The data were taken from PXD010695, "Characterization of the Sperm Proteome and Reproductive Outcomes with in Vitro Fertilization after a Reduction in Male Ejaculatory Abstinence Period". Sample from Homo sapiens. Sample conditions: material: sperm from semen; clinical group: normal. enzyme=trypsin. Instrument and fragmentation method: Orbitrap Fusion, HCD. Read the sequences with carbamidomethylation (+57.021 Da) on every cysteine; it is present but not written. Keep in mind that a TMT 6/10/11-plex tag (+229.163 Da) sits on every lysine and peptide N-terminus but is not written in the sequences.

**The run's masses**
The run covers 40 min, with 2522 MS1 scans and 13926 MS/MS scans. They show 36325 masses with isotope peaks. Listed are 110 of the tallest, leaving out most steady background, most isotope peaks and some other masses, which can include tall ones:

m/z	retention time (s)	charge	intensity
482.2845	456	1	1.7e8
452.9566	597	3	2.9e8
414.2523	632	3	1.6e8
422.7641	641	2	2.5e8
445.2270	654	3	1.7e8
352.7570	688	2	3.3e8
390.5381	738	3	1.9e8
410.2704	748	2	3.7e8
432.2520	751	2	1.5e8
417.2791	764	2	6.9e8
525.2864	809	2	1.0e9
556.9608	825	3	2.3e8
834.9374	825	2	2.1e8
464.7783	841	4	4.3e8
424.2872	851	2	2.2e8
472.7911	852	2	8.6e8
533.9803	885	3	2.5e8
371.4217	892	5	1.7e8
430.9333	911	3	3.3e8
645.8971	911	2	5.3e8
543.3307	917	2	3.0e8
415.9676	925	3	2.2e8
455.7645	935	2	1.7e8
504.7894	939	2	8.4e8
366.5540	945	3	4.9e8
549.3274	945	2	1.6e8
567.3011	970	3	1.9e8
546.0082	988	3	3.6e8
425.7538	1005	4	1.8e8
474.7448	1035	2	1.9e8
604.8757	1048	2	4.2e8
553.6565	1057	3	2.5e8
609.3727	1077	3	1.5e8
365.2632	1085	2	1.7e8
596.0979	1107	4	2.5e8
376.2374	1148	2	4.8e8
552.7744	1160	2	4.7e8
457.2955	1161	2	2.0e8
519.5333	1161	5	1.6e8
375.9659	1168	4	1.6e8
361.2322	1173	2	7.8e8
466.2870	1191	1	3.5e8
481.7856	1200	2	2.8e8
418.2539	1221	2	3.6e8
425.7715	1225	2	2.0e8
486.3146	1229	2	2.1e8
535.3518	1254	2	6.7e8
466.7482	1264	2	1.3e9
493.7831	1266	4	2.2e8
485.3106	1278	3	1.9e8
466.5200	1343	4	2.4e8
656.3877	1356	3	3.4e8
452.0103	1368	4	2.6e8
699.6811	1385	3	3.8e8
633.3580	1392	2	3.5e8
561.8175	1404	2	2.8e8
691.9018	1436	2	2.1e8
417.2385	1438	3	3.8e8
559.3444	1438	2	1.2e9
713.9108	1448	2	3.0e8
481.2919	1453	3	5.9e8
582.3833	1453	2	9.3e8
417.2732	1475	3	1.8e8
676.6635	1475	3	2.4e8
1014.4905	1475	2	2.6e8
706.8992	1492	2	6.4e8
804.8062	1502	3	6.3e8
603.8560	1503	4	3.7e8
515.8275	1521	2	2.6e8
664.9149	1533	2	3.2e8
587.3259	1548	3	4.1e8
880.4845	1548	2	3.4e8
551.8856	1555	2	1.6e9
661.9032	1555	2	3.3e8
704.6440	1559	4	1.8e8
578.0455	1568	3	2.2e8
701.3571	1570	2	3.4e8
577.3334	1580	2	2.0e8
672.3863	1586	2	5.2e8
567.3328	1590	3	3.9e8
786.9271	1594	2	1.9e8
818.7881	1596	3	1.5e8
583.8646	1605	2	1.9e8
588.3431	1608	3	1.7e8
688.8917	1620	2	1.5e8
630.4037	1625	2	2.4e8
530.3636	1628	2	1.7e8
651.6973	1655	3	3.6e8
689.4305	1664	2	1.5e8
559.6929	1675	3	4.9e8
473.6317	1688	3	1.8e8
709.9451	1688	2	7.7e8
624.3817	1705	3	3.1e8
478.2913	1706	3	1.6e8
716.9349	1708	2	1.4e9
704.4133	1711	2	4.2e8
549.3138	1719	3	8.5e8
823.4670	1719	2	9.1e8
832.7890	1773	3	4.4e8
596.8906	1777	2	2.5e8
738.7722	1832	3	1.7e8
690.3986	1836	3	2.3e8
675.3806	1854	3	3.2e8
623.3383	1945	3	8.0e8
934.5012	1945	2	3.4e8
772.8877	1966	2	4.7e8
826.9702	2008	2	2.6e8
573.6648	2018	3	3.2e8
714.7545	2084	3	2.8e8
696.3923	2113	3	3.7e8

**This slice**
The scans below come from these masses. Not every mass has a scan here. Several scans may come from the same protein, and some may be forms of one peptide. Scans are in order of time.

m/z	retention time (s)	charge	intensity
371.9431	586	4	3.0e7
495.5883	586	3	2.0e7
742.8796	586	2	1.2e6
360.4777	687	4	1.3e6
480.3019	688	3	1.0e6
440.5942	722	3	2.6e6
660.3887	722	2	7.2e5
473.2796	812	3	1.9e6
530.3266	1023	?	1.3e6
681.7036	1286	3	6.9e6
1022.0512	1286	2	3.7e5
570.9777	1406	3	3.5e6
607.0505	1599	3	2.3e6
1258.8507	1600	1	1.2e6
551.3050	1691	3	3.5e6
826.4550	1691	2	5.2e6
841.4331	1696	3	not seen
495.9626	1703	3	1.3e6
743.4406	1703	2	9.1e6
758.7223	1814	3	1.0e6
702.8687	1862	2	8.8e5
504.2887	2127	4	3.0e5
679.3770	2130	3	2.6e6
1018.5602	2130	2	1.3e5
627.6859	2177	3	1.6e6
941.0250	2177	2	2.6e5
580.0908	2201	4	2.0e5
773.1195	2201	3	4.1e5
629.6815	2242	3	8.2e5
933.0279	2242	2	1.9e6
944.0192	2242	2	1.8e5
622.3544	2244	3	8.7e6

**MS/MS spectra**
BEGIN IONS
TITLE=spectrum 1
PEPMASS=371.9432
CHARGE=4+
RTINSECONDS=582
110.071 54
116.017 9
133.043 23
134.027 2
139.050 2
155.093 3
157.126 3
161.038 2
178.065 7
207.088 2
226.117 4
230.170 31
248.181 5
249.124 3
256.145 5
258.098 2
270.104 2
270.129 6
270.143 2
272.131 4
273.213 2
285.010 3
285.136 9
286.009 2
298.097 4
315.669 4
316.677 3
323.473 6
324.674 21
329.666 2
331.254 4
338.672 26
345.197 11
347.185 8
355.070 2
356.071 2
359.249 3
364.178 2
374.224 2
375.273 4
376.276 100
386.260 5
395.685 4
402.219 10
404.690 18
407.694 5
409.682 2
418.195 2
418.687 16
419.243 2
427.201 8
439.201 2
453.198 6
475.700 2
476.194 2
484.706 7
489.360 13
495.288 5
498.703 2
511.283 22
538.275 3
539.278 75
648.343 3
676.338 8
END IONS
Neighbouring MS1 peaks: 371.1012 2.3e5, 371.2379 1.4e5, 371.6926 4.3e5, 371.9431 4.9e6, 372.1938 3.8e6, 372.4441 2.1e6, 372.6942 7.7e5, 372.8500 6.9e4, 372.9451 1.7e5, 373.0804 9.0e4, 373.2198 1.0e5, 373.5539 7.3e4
What each peak is:
mz,ion
376.276,y1+
539.278,b3+
110.071,immonium H
230.170,cleaved tag
338.672,b4++
133.043,immonium C(cam)
511.283,a3+
418.687,b5++
489.360,y2+
345.197,b1+
402.219,b2+
676.338,b4+
226.117,b4+++
298.097,internal HC
359.249,y1-NH3+
648.343,a4+
329.666,b4-H2O++
498.703,b6++
409.682,b5-H2O++
270.143,b3++
270.104,internal HC-CO
374.224,a2+
Putative peptide: DGHHCCLK
ID confidence: 99%
Protein: Four and a half LIM domains protein 1 (FHL1, Q13642)

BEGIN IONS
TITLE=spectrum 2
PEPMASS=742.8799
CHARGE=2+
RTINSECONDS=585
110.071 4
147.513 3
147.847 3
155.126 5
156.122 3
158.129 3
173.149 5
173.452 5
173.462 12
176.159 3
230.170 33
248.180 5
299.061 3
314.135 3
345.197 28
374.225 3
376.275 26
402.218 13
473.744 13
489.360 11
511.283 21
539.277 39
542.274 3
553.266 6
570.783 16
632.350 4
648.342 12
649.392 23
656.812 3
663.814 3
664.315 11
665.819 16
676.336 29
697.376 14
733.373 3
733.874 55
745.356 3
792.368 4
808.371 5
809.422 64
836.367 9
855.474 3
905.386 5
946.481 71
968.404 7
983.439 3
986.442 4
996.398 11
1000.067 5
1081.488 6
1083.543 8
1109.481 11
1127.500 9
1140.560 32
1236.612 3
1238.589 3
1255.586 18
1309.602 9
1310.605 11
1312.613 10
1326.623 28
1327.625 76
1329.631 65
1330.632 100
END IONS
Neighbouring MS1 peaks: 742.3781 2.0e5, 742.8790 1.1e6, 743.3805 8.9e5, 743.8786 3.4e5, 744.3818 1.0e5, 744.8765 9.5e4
Same neutral mass as scan 1, at another charge and at about the same time. The peaks in common include that scan's b1+, b2+, b3+, b4+, y1+ and y2+.
What each peak is:
mz,ion
946.481,y5+
809.422,y4+
733.874,prec-H2O++
539.277,b3+
230.170,cleaved tag
1140.560,y7+
676.336,b4+
345.197,b1+
376.275,y1+
649.392,y3+
511.283,a3+
570.783,y7++
402.218,b2+
473.744,y5++
648.342,a4+
1109.481,b7+
489.360,y2+
996.398,b6+
836.367,b5+
1083.543,y6+
968.404,a6+
1081.488,a7+
808.371,a5+
110.071,immonium H
542.274,y6++
374.225,a2+
Putative peptide: DGHHCCLK
ID confidence: 99%
Protein: Four and a half LIM domains protein 1 (FHL1, Q13642)

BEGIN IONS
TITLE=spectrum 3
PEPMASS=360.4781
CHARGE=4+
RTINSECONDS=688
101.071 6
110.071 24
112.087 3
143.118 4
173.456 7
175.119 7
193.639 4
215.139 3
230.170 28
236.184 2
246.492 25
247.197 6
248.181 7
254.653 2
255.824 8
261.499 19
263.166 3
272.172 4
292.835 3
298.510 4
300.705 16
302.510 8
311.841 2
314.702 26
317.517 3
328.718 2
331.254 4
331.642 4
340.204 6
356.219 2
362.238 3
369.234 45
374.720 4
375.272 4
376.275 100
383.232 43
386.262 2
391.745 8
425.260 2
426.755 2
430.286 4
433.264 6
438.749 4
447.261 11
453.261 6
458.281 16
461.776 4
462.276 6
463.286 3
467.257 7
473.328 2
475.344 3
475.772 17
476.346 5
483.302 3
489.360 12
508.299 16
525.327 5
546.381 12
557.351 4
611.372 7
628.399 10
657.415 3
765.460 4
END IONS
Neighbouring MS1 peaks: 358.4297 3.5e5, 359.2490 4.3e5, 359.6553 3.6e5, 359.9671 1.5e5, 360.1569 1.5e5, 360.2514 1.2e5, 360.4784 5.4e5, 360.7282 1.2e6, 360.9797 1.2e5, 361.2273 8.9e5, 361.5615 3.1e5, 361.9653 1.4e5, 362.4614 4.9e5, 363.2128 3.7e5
What each peak is:
mz,ion
376.275,y1+
383.232,b4++
230.170,cleaved tag
314.702,b3++
110.071,immonium H
475.772,b6++
489.360,y2+
546.381,y3+
447.261,b5++
628.399,b3+
255.824,b4+++
611.372,b3-NH3+
467.257,b6-NH3++
101.071,immonium Q
298.510,b5+++
193.639,b1++
765.460,b4+
374.720,b4-NH3++
438.749,b5-NH3++
317.517,b6+++
657.415,y4-NH3+
112.087,immonium R-NH3
356.219,prec-NH3++++
Putative peptide: RLEHQGIK
ID confidence: 99%
Protein: Vacuolar protein sorting-associated protein 26B (VPS26B, Q4G0F5)

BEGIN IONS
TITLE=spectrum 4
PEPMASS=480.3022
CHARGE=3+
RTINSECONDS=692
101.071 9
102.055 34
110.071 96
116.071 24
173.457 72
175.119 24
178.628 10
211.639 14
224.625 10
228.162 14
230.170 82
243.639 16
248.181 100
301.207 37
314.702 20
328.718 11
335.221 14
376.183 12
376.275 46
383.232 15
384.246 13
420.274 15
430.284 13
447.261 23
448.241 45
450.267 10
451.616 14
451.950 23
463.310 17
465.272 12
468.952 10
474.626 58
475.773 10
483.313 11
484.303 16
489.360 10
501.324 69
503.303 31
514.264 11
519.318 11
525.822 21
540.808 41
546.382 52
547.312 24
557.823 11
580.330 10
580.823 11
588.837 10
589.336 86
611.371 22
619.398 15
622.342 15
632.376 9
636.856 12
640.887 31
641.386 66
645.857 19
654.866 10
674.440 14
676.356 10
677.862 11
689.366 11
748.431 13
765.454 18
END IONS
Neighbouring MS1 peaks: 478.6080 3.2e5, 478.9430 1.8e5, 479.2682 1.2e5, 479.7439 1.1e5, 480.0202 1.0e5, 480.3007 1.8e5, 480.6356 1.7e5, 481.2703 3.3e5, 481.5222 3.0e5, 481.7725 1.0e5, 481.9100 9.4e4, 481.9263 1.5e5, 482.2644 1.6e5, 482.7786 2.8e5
The same neutral mass as scan 3, in a different charge state and at about the same time. The peaks in common include that scan's b3++, b4+, b4++, b5++, b6++, y1+, y2+ and y3+.
What each peak is:
mz,ion
110.071,immonium H
230.170,cleaved tag
474.626,prec-NH3+++
546.382,y3+
376.275,y1+
102.055,immonium E
447.261,b5++
611.371,b3-NH3+
314.702,b3++
765.454,b4+
383.232,b4++
674.440,y4+
748.431,b4-NH3+
475.773,b6++
489.360,y2+
101.071,immonium Q
Putative peptide: RLEHQGIK
ID confidence: 99%
Protein: Vacuolar protein sorting-associated protein 26B (VPS26B, Q4G0F5)

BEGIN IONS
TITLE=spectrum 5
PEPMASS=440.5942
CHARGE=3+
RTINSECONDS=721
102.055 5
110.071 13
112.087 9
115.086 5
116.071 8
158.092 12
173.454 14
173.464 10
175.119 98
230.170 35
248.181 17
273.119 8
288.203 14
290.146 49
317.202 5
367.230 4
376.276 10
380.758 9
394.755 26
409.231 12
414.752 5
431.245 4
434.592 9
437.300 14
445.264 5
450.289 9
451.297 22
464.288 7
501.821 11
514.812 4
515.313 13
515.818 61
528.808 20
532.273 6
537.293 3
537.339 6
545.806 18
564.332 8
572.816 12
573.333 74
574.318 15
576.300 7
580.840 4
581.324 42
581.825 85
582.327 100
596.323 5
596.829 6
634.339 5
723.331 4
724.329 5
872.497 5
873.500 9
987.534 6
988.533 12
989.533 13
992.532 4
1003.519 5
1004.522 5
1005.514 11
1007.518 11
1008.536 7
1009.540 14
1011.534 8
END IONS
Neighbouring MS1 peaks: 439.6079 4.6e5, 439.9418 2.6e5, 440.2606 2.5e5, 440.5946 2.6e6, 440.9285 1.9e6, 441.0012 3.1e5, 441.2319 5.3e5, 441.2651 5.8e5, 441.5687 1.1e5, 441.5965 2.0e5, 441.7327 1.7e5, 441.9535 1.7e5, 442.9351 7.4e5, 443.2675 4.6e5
What each peak is:
mz,ion
175.119,y1+
573.333,b6++
515.818,b5++
290.146,y2+
230.170,cleaved tag
394.755,b3++
451.297,b4++
158.092,y1-NH3+
112.087,immonium R-NH3
434.592,prec-H2O+++
273.119,y2-NH3+
532.273,y4+
872.497,y5-NH3+
102.055,immonium E
317.202,b1+
445.264,y5++
431.245,b2+
Putative peptide: SNKLEDR
ID confidence: 99%
Protein: Dynein axonemal heavy chain 2 (DNAH2, Q9P225)

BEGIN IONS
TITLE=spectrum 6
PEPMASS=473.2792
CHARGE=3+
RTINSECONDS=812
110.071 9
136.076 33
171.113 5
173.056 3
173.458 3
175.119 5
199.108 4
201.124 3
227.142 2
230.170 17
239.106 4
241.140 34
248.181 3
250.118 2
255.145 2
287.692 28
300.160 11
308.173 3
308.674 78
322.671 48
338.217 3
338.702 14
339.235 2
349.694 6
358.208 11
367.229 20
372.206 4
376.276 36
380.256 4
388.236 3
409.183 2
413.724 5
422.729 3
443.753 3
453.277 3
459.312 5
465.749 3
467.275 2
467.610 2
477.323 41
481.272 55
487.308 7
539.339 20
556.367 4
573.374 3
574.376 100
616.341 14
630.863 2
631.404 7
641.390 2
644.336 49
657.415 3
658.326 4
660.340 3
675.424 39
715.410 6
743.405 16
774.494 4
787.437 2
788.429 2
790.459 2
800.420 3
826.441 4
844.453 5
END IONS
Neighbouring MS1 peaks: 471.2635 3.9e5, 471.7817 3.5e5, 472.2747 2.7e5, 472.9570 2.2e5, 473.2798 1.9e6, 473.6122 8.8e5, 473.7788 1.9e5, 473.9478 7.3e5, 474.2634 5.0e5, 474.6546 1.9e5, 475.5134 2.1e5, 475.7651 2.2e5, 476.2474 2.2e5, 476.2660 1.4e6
What each peak is:
mz,ion
574.376,y3+
481.272,b2+
644.336,b3+
322.671,b3++
477.323,y2+
675.424,y4+
376.276,y1+
241.140,b2++
136.076,immonium Y
287.692,y3++
367.229,b1+
230.170,cleaved tag
743.405,b4+
616.341,a3+
110.071,immonium H
715.410,a4+
844.453,b5+
413.724,b5-H2O++
171.113,internal TP-CO
459.312,y2-H2O+
826.441,b5-H2O+
556.367,y3-H2O+
199.108,internal TP
372.206,b4++
774.494,y5+
338.217,y4++
201.124,internal VT
453.277,a2+
422.729,b5++
657.415,y4-H2O+
339.235,a1+
467.610,prec-H2O+++ iso1
467.275,prec-H2O+++
Putative peptide: HNYVTPTK
ID confidence: 99%
Protein: Dynein axonemal heavy chain 2 (DNAH2, Q9P225)

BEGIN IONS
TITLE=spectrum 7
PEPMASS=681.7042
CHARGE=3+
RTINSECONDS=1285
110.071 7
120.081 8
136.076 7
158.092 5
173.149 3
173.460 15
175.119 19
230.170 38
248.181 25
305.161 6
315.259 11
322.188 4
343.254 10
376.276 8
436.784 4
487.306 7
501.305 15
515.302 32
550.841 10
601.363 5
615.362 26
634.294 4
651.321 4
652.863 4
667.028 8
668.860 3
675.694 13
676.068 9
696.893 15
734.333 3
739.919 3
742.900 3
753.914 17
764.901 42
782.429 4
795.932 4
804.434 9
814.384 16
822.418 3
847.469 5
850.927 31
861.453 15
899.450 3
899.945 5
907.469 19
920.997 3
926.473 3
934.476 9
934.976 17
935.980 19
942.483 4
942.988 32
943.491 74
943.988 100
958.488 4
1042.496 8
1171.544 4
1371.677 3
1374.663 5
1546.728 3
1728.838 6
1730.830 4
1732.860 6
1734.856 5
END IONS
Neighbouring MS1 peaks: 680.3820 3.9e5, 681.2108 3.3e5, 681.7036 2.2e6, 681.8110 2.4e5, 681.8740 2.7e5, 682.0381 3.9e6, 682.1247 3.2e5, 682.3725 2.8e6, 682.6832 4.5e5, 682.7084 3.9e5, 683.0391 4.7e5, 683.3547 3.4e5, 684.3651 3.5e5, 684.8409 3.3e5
What each peak is:
mz,ion
764.901,y10++
230.170,cleaved tag
515.302,b3+
850.927,y12++
615.362,b7++
175.119,y1+
753.914,b9++
814.384,y6+
861.453,b11++
501.305,b5++
696.893,b8++
675.694,prec-H2O+++
315.259,a1+
550.841,b6++
343.254,b1+
804.434,b10++
1042.496,y8+
120.081,immonium F
487.306,a3+
136.076,immonium Y
305.161,y2-NH3+
158.092,y1-NH3+
436.784,b4++
1171.544,y9+
795.932,b10-NH3++
651.321,y5+
634.294,y5-NH3+
322.188,y2+
926.473,b12-NH3++
822.418,y11++
Putative peptide: IGDKEVEYNTNFR
ID confidence: 99%
Protein: Dynein axonemal heavy chain 2 (DNAH2, Q9P225)

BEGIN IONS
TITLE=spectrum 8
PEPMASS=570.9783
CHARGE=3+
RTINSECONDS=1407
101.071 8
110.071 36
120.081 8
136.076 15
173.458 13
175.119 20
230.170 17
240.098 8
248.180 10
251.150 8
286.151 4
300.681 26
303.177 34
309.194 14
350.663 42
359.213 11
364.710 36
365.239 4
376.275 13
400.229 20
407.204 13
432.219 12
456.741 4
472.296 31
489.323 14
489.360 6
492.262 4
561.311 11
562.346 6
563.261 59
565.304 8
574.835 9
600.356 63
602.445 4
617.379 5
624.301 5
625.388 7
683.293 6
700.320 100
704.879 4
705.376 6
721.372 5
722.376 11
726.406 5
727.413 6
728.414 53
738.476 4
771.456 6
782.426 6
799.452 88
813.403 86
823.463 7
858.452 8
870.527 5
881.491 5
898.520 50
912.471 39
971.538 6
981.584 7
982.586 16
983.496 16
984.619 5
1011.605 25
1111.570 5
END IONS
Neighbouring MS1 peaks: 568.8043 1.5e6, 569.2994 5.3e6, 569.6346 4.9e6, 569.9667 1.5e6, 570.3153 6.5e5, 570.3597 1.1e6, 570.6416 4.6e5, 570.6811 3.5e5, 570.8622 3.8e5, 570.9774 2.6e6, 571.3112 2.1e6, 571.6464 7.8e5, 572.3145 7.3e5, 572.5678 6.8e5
What each peak is:
mz,ion
700.320,y5+
799.452,b5+
813.403,y6+
600.356,b3+
563.261,y4+
728.414,b4+
898.520,b6+
350.663,y5++
912.471,y7+
110.071,immonium H
303.177,y2+
472.296,b2+
1011.605,b7+
175.119,y1+
230.170,cleaved tag
407.204,y6++
432.219,y3+
359.213,b1+
574.835,b8++
251.150,internal LH
101.071,immonium Q
565.304,prec-NH3+++
683.293,y5-NH3+
771.456,a5+
782.426,b5-NH3+
705.376,b10++ iso1
881.491,b6-NH3+
1111.570,y9+
870.527,a6+
704.879,b10++
286.151,y2-NH3+
492.262,y8++
456.741,y7++
Putative peptide: ELQQAVLHMEQR
ID confidence: 99%
Protein: Nucleobindin-1 (NUCB1, Q02818)

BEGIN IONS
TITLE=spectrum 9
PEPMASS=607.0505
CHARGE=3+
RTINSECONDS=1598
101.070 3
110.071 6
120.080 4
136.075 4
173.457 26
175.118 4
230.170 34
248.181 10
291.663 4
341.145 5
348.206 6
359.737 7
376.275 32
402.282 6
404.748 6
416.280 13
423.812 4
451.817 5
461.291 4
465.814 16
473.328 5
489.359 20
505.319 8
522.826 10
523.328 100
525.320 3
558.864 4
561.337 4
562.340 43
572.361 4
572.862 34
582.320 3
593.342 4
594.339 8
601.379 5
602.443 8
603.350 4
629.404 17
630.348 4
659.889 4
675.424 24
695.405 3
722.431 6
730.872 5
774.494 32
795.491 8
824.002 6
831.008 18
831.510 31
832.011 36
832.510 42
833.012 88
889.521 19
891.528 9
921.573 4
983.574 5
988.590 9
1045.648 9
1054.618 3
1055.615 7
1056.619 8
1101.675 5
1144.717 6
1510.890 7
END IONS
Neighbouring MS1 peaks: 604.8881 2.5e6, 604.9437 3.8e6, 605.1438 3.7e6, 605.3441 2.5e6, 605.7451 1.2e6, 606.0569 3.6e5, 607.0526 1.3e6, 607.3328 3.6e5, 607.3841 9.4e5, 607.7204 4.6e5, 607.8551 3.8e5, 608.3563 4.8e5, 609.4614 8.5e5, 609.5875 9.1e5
What each peak is:
mz,ion
523.328,b5++
562.340,y3+
572.862,b6++
230.170,cleaved tag
376.275,y1+
774.494,y5+
675.424,y4+
889.521,y6+
629.404,b7++
465.814,b4++
416.280,b3++
1045.648,b5+
988.590,y7+
505.319,y2+
359.737,b2++
1144.717,b6+
722.431,b9++
601.379,prec-NH3+++
1101.675,y8+
Putative peptide: MKIVDVIGEK
ID confidence: 99%
Protein: cAMP-dependent protein kinase type II-alpha regulatory subunit (PRKAR2A, P13861)

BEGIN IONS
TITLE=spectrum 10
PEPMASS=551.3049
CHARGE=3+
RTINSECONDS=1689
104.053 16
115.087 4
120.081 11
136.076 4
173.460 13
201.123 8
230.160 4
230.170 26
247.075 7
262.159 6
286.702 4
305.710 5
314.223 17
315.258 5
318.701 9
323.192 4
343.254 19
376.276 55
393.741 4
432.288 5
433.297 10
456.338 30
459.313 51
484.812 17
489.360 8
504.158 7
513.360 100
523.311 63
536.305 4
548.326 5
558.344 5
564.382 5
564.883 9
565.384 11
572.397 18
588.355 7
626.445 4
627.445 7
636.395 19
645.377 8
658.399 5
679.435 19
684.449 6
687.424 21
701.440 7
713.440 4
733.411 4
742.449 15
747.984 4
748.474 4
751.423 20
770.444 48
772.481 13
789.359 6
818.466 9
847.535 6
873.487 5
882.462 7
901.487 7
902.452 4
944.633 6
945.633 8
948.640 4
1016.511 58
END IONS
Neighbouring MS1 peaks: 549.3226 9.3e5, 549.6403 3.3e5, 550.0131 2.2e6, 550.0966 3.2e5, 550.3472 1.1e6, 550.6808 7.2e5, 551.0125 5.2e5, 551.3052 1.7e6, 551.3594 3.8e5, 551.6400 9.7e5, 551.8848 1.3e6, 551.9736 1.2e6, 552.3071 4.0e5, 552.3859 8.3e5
What each peak is:
mz,ion
513.360,b3+
523.311,y2+
1016.511,b7+
376.276,y1+
459.313,y2-CH4SO+
770.444,b5+
456.338,b2+
230.170,cleaved tag
687.424,y4-CH4SO+
751.423,y4+
636.395,y3+
343.254,b1+
572.397,y3-CH4SO+
104.053,immonium M
742.449,a5+
818.466,y5-CH4SO+
318.701,y3++
901.487,b6+
882.462,y5+
504.158,internal PCMD
247.075,internal MD
262.159,y2++
873.487,a6+
315.258,a1+
230.160,y2-CH4SO++
733.411,y4-H2O+
286.702,y3-CH4SO++
Putative peptide: LLGPCMDIM[Oxidation]K
ID confidence: 99%
Protein: cAMP-dependent protein kinase type II-alpha regulatory subunit (PRKAR2A, P13861)

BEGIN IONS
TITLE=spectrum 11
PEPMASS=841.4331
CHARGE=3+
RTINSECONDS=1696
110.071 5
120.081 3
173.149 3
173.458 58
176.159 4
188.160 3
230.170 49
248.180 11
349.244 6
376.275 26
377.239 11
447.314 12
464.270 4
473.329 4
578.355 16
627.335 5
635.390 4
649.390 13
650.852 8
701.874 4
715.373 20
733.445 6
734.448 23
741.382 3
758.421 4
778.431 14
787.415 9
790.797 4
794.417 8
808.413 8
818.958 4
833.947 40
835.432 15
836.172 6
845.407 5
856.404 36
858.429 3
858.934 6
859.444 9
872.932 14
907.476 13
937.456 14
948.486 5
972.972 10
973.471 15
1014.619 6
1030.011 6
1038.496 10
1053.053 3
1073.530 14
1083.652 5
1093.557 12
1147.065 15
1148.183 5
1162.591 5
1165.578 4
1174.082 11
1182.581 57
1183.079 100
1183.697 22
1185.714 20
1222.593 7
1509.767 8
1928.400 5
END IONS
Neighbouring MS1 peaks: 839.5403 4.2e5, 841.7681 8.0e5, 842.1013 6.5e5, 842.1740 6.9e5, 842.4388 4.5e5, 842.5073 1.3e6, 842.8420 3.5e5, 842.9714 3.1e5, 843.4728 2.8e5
What each peak is:
mz,ion
230.170,cleaved tag
833.947,y10++
856.404,b5+
376.275,y1+
715.373,b8++
578.355,y3+
973.471,b12++ iso1
835.432,prec-H2O+++
1073.530,y14++
937.456,b11++
778.431,y5+
872.932,b10++
907.476,y6+
649.390,y4+
447.314,y2+
1093.557,y7+
377.239,b1+
1038.496,b13++
972.972,b12++
808.413,b9++
650.852,b7++
1222.593,y8+
1030.011,y13++
349.244,a1+
948.486,y12++
627.335,b3+
464.270,b2+
741.382,b4+
120.081,immonium F
Putative peptide: FSYNDSKEWEEAMAK
ID confidence: 99%
Protein: LIM domain only protein 7 (LMO7, Q8WWI1)

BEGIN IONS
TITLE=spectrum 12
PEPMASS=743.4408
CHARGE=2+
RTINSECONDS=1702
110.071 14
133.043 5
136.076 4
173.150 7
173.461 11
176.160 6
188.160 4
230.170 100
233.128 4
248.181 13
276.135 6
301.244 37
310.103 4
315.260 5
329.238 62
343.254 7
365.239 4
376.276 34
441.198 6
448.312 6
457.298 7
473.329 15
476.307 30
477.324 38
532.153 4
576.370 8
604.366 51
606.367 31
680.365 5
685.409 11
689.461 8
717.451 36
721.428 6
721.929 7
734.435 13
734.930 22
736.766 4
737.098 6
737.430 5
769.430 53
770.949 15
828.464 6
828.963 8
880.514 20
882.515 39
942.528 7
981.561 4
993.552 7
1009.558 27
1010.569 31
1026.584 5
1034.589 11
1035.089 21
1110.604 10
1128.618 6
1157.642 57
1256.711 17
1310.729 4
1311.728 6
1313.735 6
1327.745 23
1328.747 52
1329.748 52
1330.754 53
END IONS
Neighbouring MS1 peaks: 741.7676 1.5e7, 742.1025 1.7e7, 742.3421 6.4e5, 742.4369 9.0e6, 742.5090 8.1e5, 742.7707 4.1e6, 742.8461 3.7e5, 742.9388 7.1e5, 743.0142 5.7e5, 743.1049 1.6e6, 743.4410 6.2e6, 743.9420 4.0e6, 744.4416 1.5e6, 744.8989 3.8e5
What each peak is:
mz,ion
230.170,cleaved tag
329.238,b1+
1157.642,y7+
769.430,y4+
604.366,b3+
882.515,y5+
477.324,y2+
301.244,a1+
717.451,b4+
376.276,y1+
1010.569,y6+
606.367,y3+
476.307,b2+
1009.558,b6+
734.930,prec-NH3++
880.514,b5+
734.435,prec-H2O++
1110.604,b7+
576.370,a3+
993.552,y6-NH3+
276.135,internal FQ
448.312,a2+
136.076,immonium Y
981.561,a6+
Putative peptide: VFQLYETK
ID confidence: 99%
Protein: Dynein axonemal heavy chain 2 (DNAH2, Q9P225)

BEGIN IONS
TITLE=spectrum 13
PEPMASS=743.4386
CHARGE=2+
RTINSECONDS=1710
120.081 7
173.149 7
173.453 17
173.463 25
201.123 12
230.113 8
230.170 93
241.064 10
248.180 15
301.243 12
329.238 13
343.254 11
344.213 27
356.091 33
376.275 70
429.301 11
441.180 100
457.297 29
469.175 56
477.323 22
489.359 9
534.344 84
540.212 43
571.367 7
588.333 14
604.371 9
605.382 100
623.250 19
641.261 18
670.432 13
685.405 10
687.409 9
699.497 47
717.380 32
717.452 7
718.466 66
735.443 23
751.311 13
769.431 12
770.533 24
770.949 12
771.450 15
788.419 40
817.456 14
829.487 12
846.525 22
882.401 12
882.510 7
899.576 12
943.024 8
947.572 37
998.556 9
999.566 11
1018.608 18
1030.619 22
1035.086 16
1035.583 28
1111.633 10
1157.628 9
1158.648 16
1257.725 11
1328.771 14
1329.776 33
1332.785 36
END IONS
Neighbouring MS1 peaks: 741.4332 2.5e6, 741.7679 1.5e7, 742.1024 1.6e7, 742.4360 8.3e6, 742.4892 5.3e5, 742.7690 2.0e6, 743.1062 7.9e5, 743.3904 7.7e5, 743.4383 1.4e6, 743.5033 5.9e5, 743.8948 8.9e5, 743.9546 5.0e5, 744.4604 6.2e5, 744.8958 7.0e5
Same precursor as scan 12 and at about the same time. Shared peaks include scan 12's b1+, b3+, b4+, y1+, y2+, y4+, y5+ and y7+.
What each peak is:
mz,ion
230.170,cleaved tag
376.275,y1+
477.323,y2+
329.238,b1+
301.243,a1+
769.431,y4+
604.371,b3+
1157.628,y7+
717.452,b4+
120.081,immonium F
882.510,y5+
Putative peptide: VFQLYETK
ID confidence: 90%
Protein: Dynein axonemal heavy chain 2 (DNAH2, Q9P225)

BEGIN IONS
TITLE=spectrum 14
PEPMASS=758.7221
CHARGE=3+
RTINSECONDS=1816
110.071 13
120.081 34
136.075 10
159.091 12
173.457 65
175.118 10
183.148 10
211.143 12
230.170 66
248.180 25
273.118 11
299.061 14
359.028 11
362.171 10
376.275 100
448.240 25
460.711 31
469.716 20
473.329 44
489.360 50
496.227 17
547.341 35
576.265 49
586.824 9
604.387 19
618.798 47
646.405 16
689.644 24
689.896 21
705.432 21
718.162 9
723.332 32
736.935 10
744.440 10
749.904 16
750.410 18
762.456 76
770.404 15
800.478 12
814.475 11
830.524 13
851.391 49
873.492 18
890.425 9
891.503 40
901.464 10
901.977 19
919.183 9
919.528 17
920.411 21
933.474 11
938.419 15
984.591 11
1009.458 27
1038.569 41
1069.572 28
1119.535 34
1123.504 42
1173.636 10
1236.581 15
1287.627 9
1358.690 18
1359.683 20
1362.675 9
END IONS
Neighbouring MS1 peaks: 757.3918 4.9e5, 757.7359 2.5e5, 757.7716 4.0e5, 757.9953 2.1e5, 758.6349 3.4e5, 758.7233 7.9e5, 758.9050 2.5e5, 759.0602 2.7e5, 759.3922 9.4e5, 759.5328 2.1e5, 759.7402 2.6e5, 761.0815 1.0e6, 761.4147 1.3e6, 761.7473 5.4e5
What each peak is:
mz,ion
376.275,y1+
762.456,y5+
230.170,cleaved tag
489.360,y2+
576.265,b3+
851.391,b5+
1123.504,b8+
1038.569,y7+
891.503,y6+
120.081,immonium F
723.332,b4+
1009.458,b7+
705.432,y4+
920.411,b6-H2O+
604.387,y3+
873.492,y6-H2O+
938.419,b6+
1236.581,b9+
273.118,internal SAN
744.440,y5-H2O+
Putative peptide: CADFQSANLFEGTDLK
ID confidence: 99%
Protein: Phospholipase A1 member A (PLA1A, Q53H76)

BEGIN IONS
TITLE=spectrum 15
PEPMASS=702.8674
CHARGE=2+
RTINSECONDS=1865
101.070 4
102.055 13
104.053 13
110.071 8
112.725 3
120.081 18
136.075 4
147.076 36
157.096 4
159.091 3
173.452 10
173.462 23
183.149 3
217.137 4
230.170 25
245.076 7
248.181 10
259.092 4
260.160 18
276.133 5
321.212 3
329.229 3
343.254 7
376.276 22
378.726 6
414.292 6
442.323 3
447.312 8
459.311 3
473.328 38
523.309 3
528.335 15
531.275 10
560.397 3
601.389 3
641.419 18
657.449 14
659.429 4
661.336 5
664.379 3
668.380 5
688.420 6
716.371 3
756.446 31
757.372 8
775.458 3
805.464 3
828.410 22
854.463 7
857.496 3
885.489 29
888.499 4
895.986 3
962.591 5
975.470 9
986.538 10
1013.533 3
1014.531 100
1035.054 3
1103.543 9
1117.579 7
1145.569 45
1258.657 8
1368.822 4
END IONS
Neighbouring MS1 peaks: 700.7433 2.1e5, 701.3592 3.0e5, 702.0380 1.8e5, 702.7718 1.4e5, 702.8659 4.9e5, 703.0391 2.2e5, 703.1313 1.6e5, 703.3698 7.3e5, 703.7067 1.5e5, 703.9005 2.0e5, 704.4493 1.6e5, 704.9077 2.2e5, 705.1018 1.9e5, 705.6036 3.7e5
What each peak is:
mz,ion
1014.531,b7+
1145.569,b8+
147.076,y1+
756.446,b5+
885.489,b6+
230.170,cleaved tag
260.160,y2+
641.419,b4+
528.335,b3+
104.053,immonium M
102.055,immonium E
986.538,a7+
1258.657,b9+
343.254,b1+
1117.579,a8+
245.076,internal DE
414.292,b2+
259.092,internal EE
101.070,immonium Q
857.496,a6+
Putative peptide: LANIDEEMLQ
ID confidence: 99%
Protein: Arginine--tRNA ligase, cytoplasmic (RARS1, P54136)

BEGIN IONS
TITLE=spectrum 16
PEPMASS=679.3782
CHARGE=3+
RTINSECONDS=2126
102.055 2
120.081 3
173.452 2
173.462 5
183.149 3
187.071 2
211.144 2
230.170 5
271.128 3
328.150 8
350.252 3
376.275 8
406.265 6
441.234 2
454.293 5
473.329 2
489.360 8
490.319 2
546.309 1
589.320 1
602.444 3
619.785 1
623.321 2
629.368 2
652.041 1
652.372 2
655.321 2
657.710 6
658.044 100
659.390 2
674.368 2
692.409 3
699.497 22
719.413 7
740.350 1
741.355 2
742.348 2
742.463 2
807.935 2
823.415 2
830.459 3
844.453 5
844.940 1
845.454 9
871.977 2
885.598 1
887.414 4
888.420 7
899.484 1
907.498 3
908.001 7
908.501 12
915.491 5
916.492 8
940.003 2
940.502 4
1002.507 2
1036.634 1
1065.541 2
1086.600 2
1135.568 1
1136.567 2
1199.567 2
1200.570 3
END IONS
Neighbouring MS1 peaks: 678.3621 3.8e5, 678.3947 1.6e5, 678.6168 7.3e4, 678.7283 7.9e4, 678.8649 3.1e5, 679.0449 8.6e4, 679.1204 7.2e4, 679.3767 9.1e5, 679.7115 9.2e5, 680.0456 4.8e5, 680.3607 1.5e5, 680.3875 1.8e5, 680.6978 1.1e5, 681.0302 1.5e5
What each peak is:
mz,ion
658.044,prec-CH4SO+++
699.497,y4+
489.360,y2+
376.275,y1+
230.170,cleaved tag
887.414,b5+
120.081,immonium F
350.252,y4++
830.459,y12++
692.409,y10++
602.444,y3+
102.055,immonium E
823.415,b5-CH4SO+
740.350,b4+
885.598,y6+
589.320,b3-CH4SO+
Putative peptide: M[Oxidation]FESFIESVPLLK, carrying a sodium ion in place of a proton (+21.982 Da) at an undetermined site
ID confidence: 90%
Protein: cAMP-dependent protein kinase type II-alpha regulatory subunit (PRKAR2A, P13861)

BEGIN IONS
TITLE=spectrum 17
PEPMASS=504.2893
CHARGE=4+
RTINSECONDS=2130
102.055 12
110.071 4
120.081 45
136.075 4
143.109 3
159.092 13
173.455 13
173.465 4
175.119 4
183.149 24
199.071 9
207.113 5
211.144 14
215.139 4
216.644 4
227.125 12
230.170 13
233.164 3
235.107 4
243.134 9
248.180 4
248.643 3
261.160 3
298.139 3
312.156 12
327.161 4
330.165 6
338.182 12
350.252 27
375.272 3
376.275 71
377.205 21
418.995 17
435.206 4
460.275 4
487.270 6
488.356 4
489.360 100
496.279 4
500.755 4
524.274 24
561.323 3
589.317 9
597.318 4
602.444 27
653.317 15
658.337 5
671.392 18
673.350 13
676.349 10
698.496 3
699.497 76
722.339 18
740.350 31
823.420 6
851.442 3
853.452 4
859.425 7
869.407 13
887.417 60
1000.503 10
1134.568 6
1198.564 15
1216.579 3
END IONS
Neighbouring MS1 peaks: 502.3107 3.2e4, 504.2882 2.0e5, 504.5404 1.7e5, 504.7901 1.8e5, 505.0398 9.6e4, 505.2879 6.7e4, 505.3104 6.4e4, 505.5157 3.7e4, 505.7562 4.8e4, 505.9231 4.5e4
Relative to scan 16, this peptide measures about 21.98 Da lighter. Recurring here: scan 16's b4+, b5+, y1+, y2+, y3+, y4+ and y4++.
What each peak is:
mz,ion
489.360,y2+
699.497,y4+
376.275,y1+
887.417,b5+
120.081,immonium F
740.350,b4+
602.444,y3+
350.252,y4++
183.149,internal PL-CO
524.274,b2+
377.205,b1+
722.339,b4-H2O+
653.317,b3+
1198.564,b8-H2O+
211.144,internal PL
230.170,cleaved tag
869.407,b5-H2O+
312.156,internal IES-H2O
102.055,immonium E
676.349,b4-CH4SO+
1000.503,b6+
243.134,internal IE
589.317,b3-CH4SO+
859.425,a5+
330.165,internal IES
823.420,b5-CH4SO+
207.113,internal SF-CO
235.107,internal SF
215.139,internal IE-CO
496.279,a2+
460.275,b2-CH4SO+
233.164,internal FI-CO
1216.579,b8+
261.160,internal FI
Putative peptide: M[Oxidation]FESFIESVPLLK
ID confidence: 99%
Protein: cAMP-dependent protein kinase type II-alpha regulatory subunit (PRKAR2A, P13861)

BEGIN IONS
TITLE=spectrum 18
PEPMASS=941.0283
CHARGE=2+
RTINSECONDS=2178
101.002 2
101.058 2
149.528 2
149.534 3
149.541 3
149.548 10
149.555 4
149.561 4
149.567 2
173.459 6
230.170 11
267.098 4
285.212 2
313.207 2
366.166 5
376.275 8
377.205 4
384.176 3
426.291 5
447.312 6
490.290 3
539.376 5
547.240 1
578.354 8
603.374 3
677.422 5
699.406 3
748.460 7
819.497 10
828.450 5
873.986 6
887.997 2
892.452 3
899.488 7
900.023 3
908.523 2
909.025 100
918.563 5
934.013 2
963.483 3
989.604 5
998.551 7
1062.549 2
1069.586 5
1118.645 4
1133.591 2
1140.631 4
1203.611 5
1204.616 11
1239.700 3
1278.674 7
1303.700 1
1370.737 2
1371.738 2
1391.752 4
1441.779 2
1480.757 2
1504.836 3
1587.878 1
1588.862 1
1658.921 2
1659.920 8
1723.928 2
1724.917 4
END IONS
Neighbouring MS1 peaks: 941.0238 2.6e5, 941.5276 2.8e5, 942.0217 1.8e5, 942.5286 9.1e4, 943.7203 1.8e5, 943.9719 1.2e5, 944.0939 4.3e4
What each peak is:
mz,ion
909.025,prec-CH4SO++
230.170,cleaved tag
1204.616,b9+
819.497,y6+
578.354,y3+
376.275,y1+
899.488,b6-CH4SO+
998.551,b7-CH4SO+
1278.674,y10+
748.460,y5+
447.312,y2+
918.563,y7+
677.422,y4+
989.604,y8+
1069.586,b8-CH4SO+
539.376,b3-CH4SO+
828.450,b5-CH4SO+
426.291,b2-CH4SO+
377.205,b1+
1140.631,b9-CH4SO+
1118.645,y9+
1391.752,y11+
1239.700,b10-CH4SO+
963.483,b6+
1504.836,y12+
892.452,b5+
699.406,b4-CH4SO+
603.374,b3+
490.290,b2+
1062.549,b7+
1441.779,b12-CH4SO+
1133.591,b8+
1371.738,b11-CH4SO+ iso1
1370.737,b11-CH4SO+
1303.700,b10+
Putative peptide: M[Oxidation]LLCEAVAAVMAK
ID confidence: 99%
Protein: Arginine--tRNA ligase, cytoplasmic (RARS1, P54136)

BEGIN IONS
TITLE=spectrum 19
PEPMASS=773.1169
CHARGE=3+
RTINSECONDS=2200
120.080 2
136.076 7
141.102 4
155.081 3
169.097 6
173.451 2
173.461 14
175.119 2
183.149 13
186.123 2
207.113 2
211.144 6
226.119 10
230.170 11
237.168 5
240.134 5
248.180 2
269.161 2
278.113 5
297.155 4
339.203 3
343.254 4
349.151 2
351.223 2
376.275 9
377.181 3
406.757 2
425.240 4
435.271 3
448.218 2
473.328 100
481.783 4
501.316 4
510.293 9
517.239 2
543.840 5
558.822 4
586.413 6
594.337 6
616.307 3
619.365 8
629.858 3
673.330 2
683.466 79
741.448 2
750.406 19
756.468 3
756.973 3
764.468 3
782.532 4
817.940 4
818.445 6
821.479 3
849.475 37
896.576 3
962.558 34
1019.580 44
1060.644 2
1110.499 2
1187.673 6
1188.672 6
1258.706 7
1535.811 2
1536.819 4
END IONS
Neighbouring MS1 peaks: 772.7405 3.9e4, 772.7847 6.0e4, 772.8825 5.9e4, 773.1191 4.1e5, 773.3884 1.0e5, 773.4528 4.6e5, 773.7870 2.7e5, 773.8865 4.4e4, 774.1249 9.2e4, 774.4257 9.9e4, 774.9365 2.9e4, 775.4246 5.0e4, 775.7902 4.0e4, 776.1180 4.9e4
What each peak is:
mz,ion
473.328,y2+
683.466,y4+
1019.580,b7+
849.475,b5+
962.558,b6+
750.406,b4+
183.149,internal PL-CO
230.170,cleaved tag
226.119,internal GPA
376.275,y1+
619.365,b3+
1258.706,b10+
136.076,immonium Y
1188.672,b9+ iso1
169.097,internal PA
1187.673,b9+
211.144,internal PL
586.413,y3+
240.134,internal PAA
237.168,y2++
278.113,internal YN
297.155,internal GPAA
782.532,y5+
343.254,b1+
1536.819,b12+ iso1
141.102,internal PA-CO
155.081,internal GP
896.576,y6+
821.479,a5+
377.181,internal YNV
616.307,internal PAAYNV
339.203,internal LGPA
517.239,internal PAAYN
120.080,immonium F
448.218,internal AYNV
349.151,internal AYN
1535.811,b12+
Putative peptide: LFEMVLGPAAYNVPLPK
ID confidence: 99%
Protein: MICOS complex subunit MIC60 (IMMT, Q16891)

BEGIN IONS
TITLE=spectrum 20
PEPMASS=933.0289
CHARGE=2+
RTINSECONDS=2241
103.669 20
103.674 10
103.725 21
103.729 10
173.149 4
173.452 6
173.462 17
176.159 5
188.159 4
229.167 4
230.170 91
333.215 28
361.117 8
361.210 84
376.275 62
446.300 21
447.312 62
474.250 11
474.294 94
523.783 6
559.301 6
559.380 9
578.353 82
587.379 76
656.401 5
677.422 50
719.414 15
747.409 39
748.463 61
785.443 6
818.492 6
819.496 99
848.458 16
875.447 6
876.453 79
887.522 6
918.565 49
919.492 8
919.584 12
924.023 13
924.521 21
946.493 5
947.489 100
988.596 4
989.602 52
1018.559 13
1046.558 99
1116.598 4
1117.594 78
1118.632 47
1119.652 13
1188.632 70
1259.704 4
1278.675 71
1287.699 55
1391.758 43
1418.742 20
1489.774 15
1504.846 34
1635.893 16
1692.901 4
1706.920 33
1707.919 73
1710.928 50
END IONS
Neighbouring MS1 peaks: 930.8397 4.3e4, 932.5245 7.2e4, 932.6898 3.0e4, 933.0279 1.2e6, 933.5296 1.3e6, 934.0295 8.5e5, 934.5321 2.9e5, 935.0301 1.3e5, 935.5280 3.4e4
Compared with scan 18, this peptide measures about 16.00 Da lighter. The peaks in common include that scan's y4+, y5+, y6+, y7+, y8+, y10+, y11+ and y12+. Shifted by that mass: scan 18's b1+ to 361.210, b2+ to 474.294, b3+ to 587.379, b5+ to 876.453, b6+ to 947.489.
What each peak is:
mz,ion
947.489,b6+
819.496,y6+
1046.558,b7+
474.294,b2+
230.170,cleaved tag
361.210,b1+
578.353,y3+
876.453,b5+
1117.594,b8+
587.379,b3+
1278.675,y10+
1188.632,b9+
376.275,y1+
447.312,y2+
748.463,y5+
1287.699,b10+
989.602,y8+
677.422,y4+
918.565,y7+
1391.758,y11+
747.409,b4+
1504.846,y12+
333.215,a1+
446.300,a2+
924.521,prec-NH3++
1418.742,b11+
848.458,a5+
1489.774,b12+
719.414,a4+
924.023,prec-H2O++
1018.559,a7+
559.380,a3+
361.117,internal CEA
919.492,a6+
1259.704,a10+
Putative peptide: MLLCEAVAAVMAK
ID confidence: 99%
Protein: Arginine--tRNA ligase, cytoplasmic (RARS1, P54136)

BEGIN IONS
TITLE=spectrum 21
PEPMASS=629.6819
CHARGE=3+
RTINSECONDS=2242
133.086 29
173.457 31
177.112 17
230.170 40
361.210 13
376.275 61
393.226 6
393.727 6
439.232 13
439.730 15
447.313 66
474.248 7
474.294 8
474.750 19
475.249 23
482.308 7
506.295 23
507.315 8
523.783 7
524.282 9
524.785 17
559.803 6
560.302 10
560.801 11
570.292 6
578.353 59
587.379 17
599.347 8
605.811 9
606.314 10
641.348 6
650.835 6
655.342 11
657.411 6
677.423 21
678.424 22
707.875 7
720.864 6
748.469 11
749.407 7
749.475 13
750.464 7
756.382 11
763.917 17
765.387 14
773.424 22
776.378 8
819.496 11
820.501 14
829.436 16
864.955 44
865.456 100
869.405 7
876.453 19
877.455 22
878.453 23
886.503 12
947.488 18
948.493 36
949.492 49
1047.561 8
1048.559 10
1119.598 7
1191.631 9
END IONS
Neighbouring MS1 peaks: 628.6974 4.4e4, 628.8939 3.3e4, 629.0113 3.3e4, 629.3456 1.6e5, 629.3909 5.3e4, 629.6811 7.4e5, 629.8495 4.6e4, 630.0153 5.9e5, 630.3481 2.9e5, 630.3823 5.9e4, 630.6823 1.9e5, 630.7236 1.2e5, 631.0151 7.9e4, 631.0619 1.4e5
What each peak is: -
Putative peptide: no confident match

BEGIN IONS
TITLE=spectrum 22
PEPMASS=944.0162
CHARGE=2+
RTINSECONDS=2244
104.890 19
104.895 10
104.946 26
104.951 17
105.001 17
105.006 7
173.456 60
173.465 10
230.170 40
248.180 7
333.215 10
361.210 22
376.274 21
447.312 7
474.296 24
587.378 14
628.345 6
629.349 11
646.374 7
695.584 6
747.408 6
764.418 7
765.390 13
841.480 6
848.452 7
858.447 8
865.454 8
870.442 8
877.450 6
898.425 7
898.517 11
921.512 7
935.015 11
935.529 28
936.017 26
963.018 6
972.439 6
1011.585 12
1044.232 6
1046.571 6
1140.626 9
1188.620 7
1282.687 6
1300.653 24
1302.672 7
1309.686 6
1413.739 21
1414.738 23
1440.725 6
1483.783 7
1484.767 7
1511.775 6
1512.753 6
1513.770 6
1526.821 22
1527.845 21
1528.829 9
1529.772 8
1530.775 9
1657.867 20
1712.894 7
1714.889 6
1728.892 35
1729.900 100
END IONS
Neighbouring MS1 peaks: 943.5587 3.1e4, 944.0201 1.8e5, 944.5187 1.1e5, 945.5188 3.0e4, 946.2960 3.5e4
What each peak is: -
Putative peptide: not identified

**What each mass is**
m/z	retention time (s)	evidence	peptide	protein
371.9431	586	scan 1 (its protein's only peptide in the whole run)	DGHHCCLK	FHL1 (rests on one peptide)
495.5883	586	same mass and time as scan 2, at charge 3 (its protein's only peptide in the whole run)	DGHHCCLK	FHL1 (rests on one peptide)
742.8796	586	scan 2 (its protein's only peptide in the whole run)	DGHHCCLK	FHL1 (rests on one peptide)
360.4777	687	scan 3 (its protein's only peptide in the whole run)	RLEHQGIK	VPS26B (rests on one peptide)
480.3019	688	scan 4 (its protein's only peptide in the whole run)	RLEHQGIK	VPS26B (rests on one peptide)
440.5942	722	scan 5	SNKLEDR	DNAH2
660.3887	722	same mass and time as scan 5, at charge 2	SNKLEDR	DNAH2
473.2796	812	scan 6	HNYVTPTK	DNAH2
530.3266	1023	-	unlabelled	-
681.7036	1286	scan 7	IGDKEVEYNTNFR	DNAH2
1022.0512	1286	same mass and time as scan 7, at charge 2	IGDKEVEYNTNFR	DNAH2
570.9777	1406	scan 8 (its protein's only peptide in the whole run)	ELQQAVLHMEQR	NUCB1 (rests on one peptide)
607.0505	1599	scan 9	MKIVDVIGEK	PRKAR2A
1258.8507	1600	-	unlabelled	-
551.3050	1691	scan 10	LLGPCMDIM[Oxidation]K	PRKAR2A
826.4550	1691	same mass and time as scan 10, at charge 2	LLGPCMDIM[Oxidation]K	PRKAR2A
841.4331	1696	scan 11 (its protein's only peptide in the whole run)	FSYNDSKEWEEAMAK	LMO7 (rests on one peptide)
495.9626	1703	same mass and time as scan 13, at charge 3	VFQLYETK	DNAH2
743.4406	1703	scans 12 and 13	VFQLYETK	DNAH2
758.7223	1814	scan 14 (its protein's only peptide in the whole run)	CADFQSANLFEGTDLK	PLA1A (rests on one peptide)
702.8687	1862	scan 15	LANIDEEMLQ	RARS1
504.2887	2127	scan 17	M[Oxidation]FESFIESVPLLK	PRKAR2A
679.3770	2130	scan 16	M[Oxidation]FESFIESVPLLK plus a sodium ion in place of a proton (+21.982 Da), site not determined	PRKAR2A
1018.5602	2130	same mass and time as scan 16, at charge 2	M[Oxidation]FESFIESVPLLK with a sodium ion in place of a proton (+21.982 Da); the site is not settled	PRKAR2A
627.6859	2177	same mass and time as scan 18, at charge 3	M[Oxidation]LLCEAVAAVMAK	RARS1
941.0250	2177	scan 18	M[Oxidation]LLCEAVAAVMAK	RARS1
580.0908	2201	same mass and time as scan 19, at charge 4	LFEMVLGPAAYNVPLPK	IMMT
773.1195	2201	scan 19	LFEMVLGPAAYNVPLPK	IMMT
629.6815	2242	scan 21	unlabelled	-
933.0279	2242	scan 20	MLLCEAVAAVMAK	RARS1
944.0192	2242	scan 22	unlabelled	-
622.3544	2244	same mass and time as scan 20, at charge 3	MLLCEAVAAVMAK	RARS1

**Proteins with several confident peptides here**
- Scans 5, 6, 7, 12 and 13: 4 peptides of Dynein axonemal heavy chain 2 (DNAH2, Q9P225). These scans cover residues 2067-2074, 2974-2981, 3470-3482 and 3652-3658 of its 4427 residues.
- Scans 9, 10, 16 and 17: 3 peptides of cAMP-dependent protein kinase type II-alpha regulatory subunit (PRKAR2A, P13861). These scans cover residues 251-263, 271-280 and 370-379 of its 404 residues.
- Scans 15, 18 and 20: 2 peptides of Arginine--tRNA ligase, cytoplasmic (RARS1, P54136). These scans cover residues 547-556 and 635-647 of its 660 residues.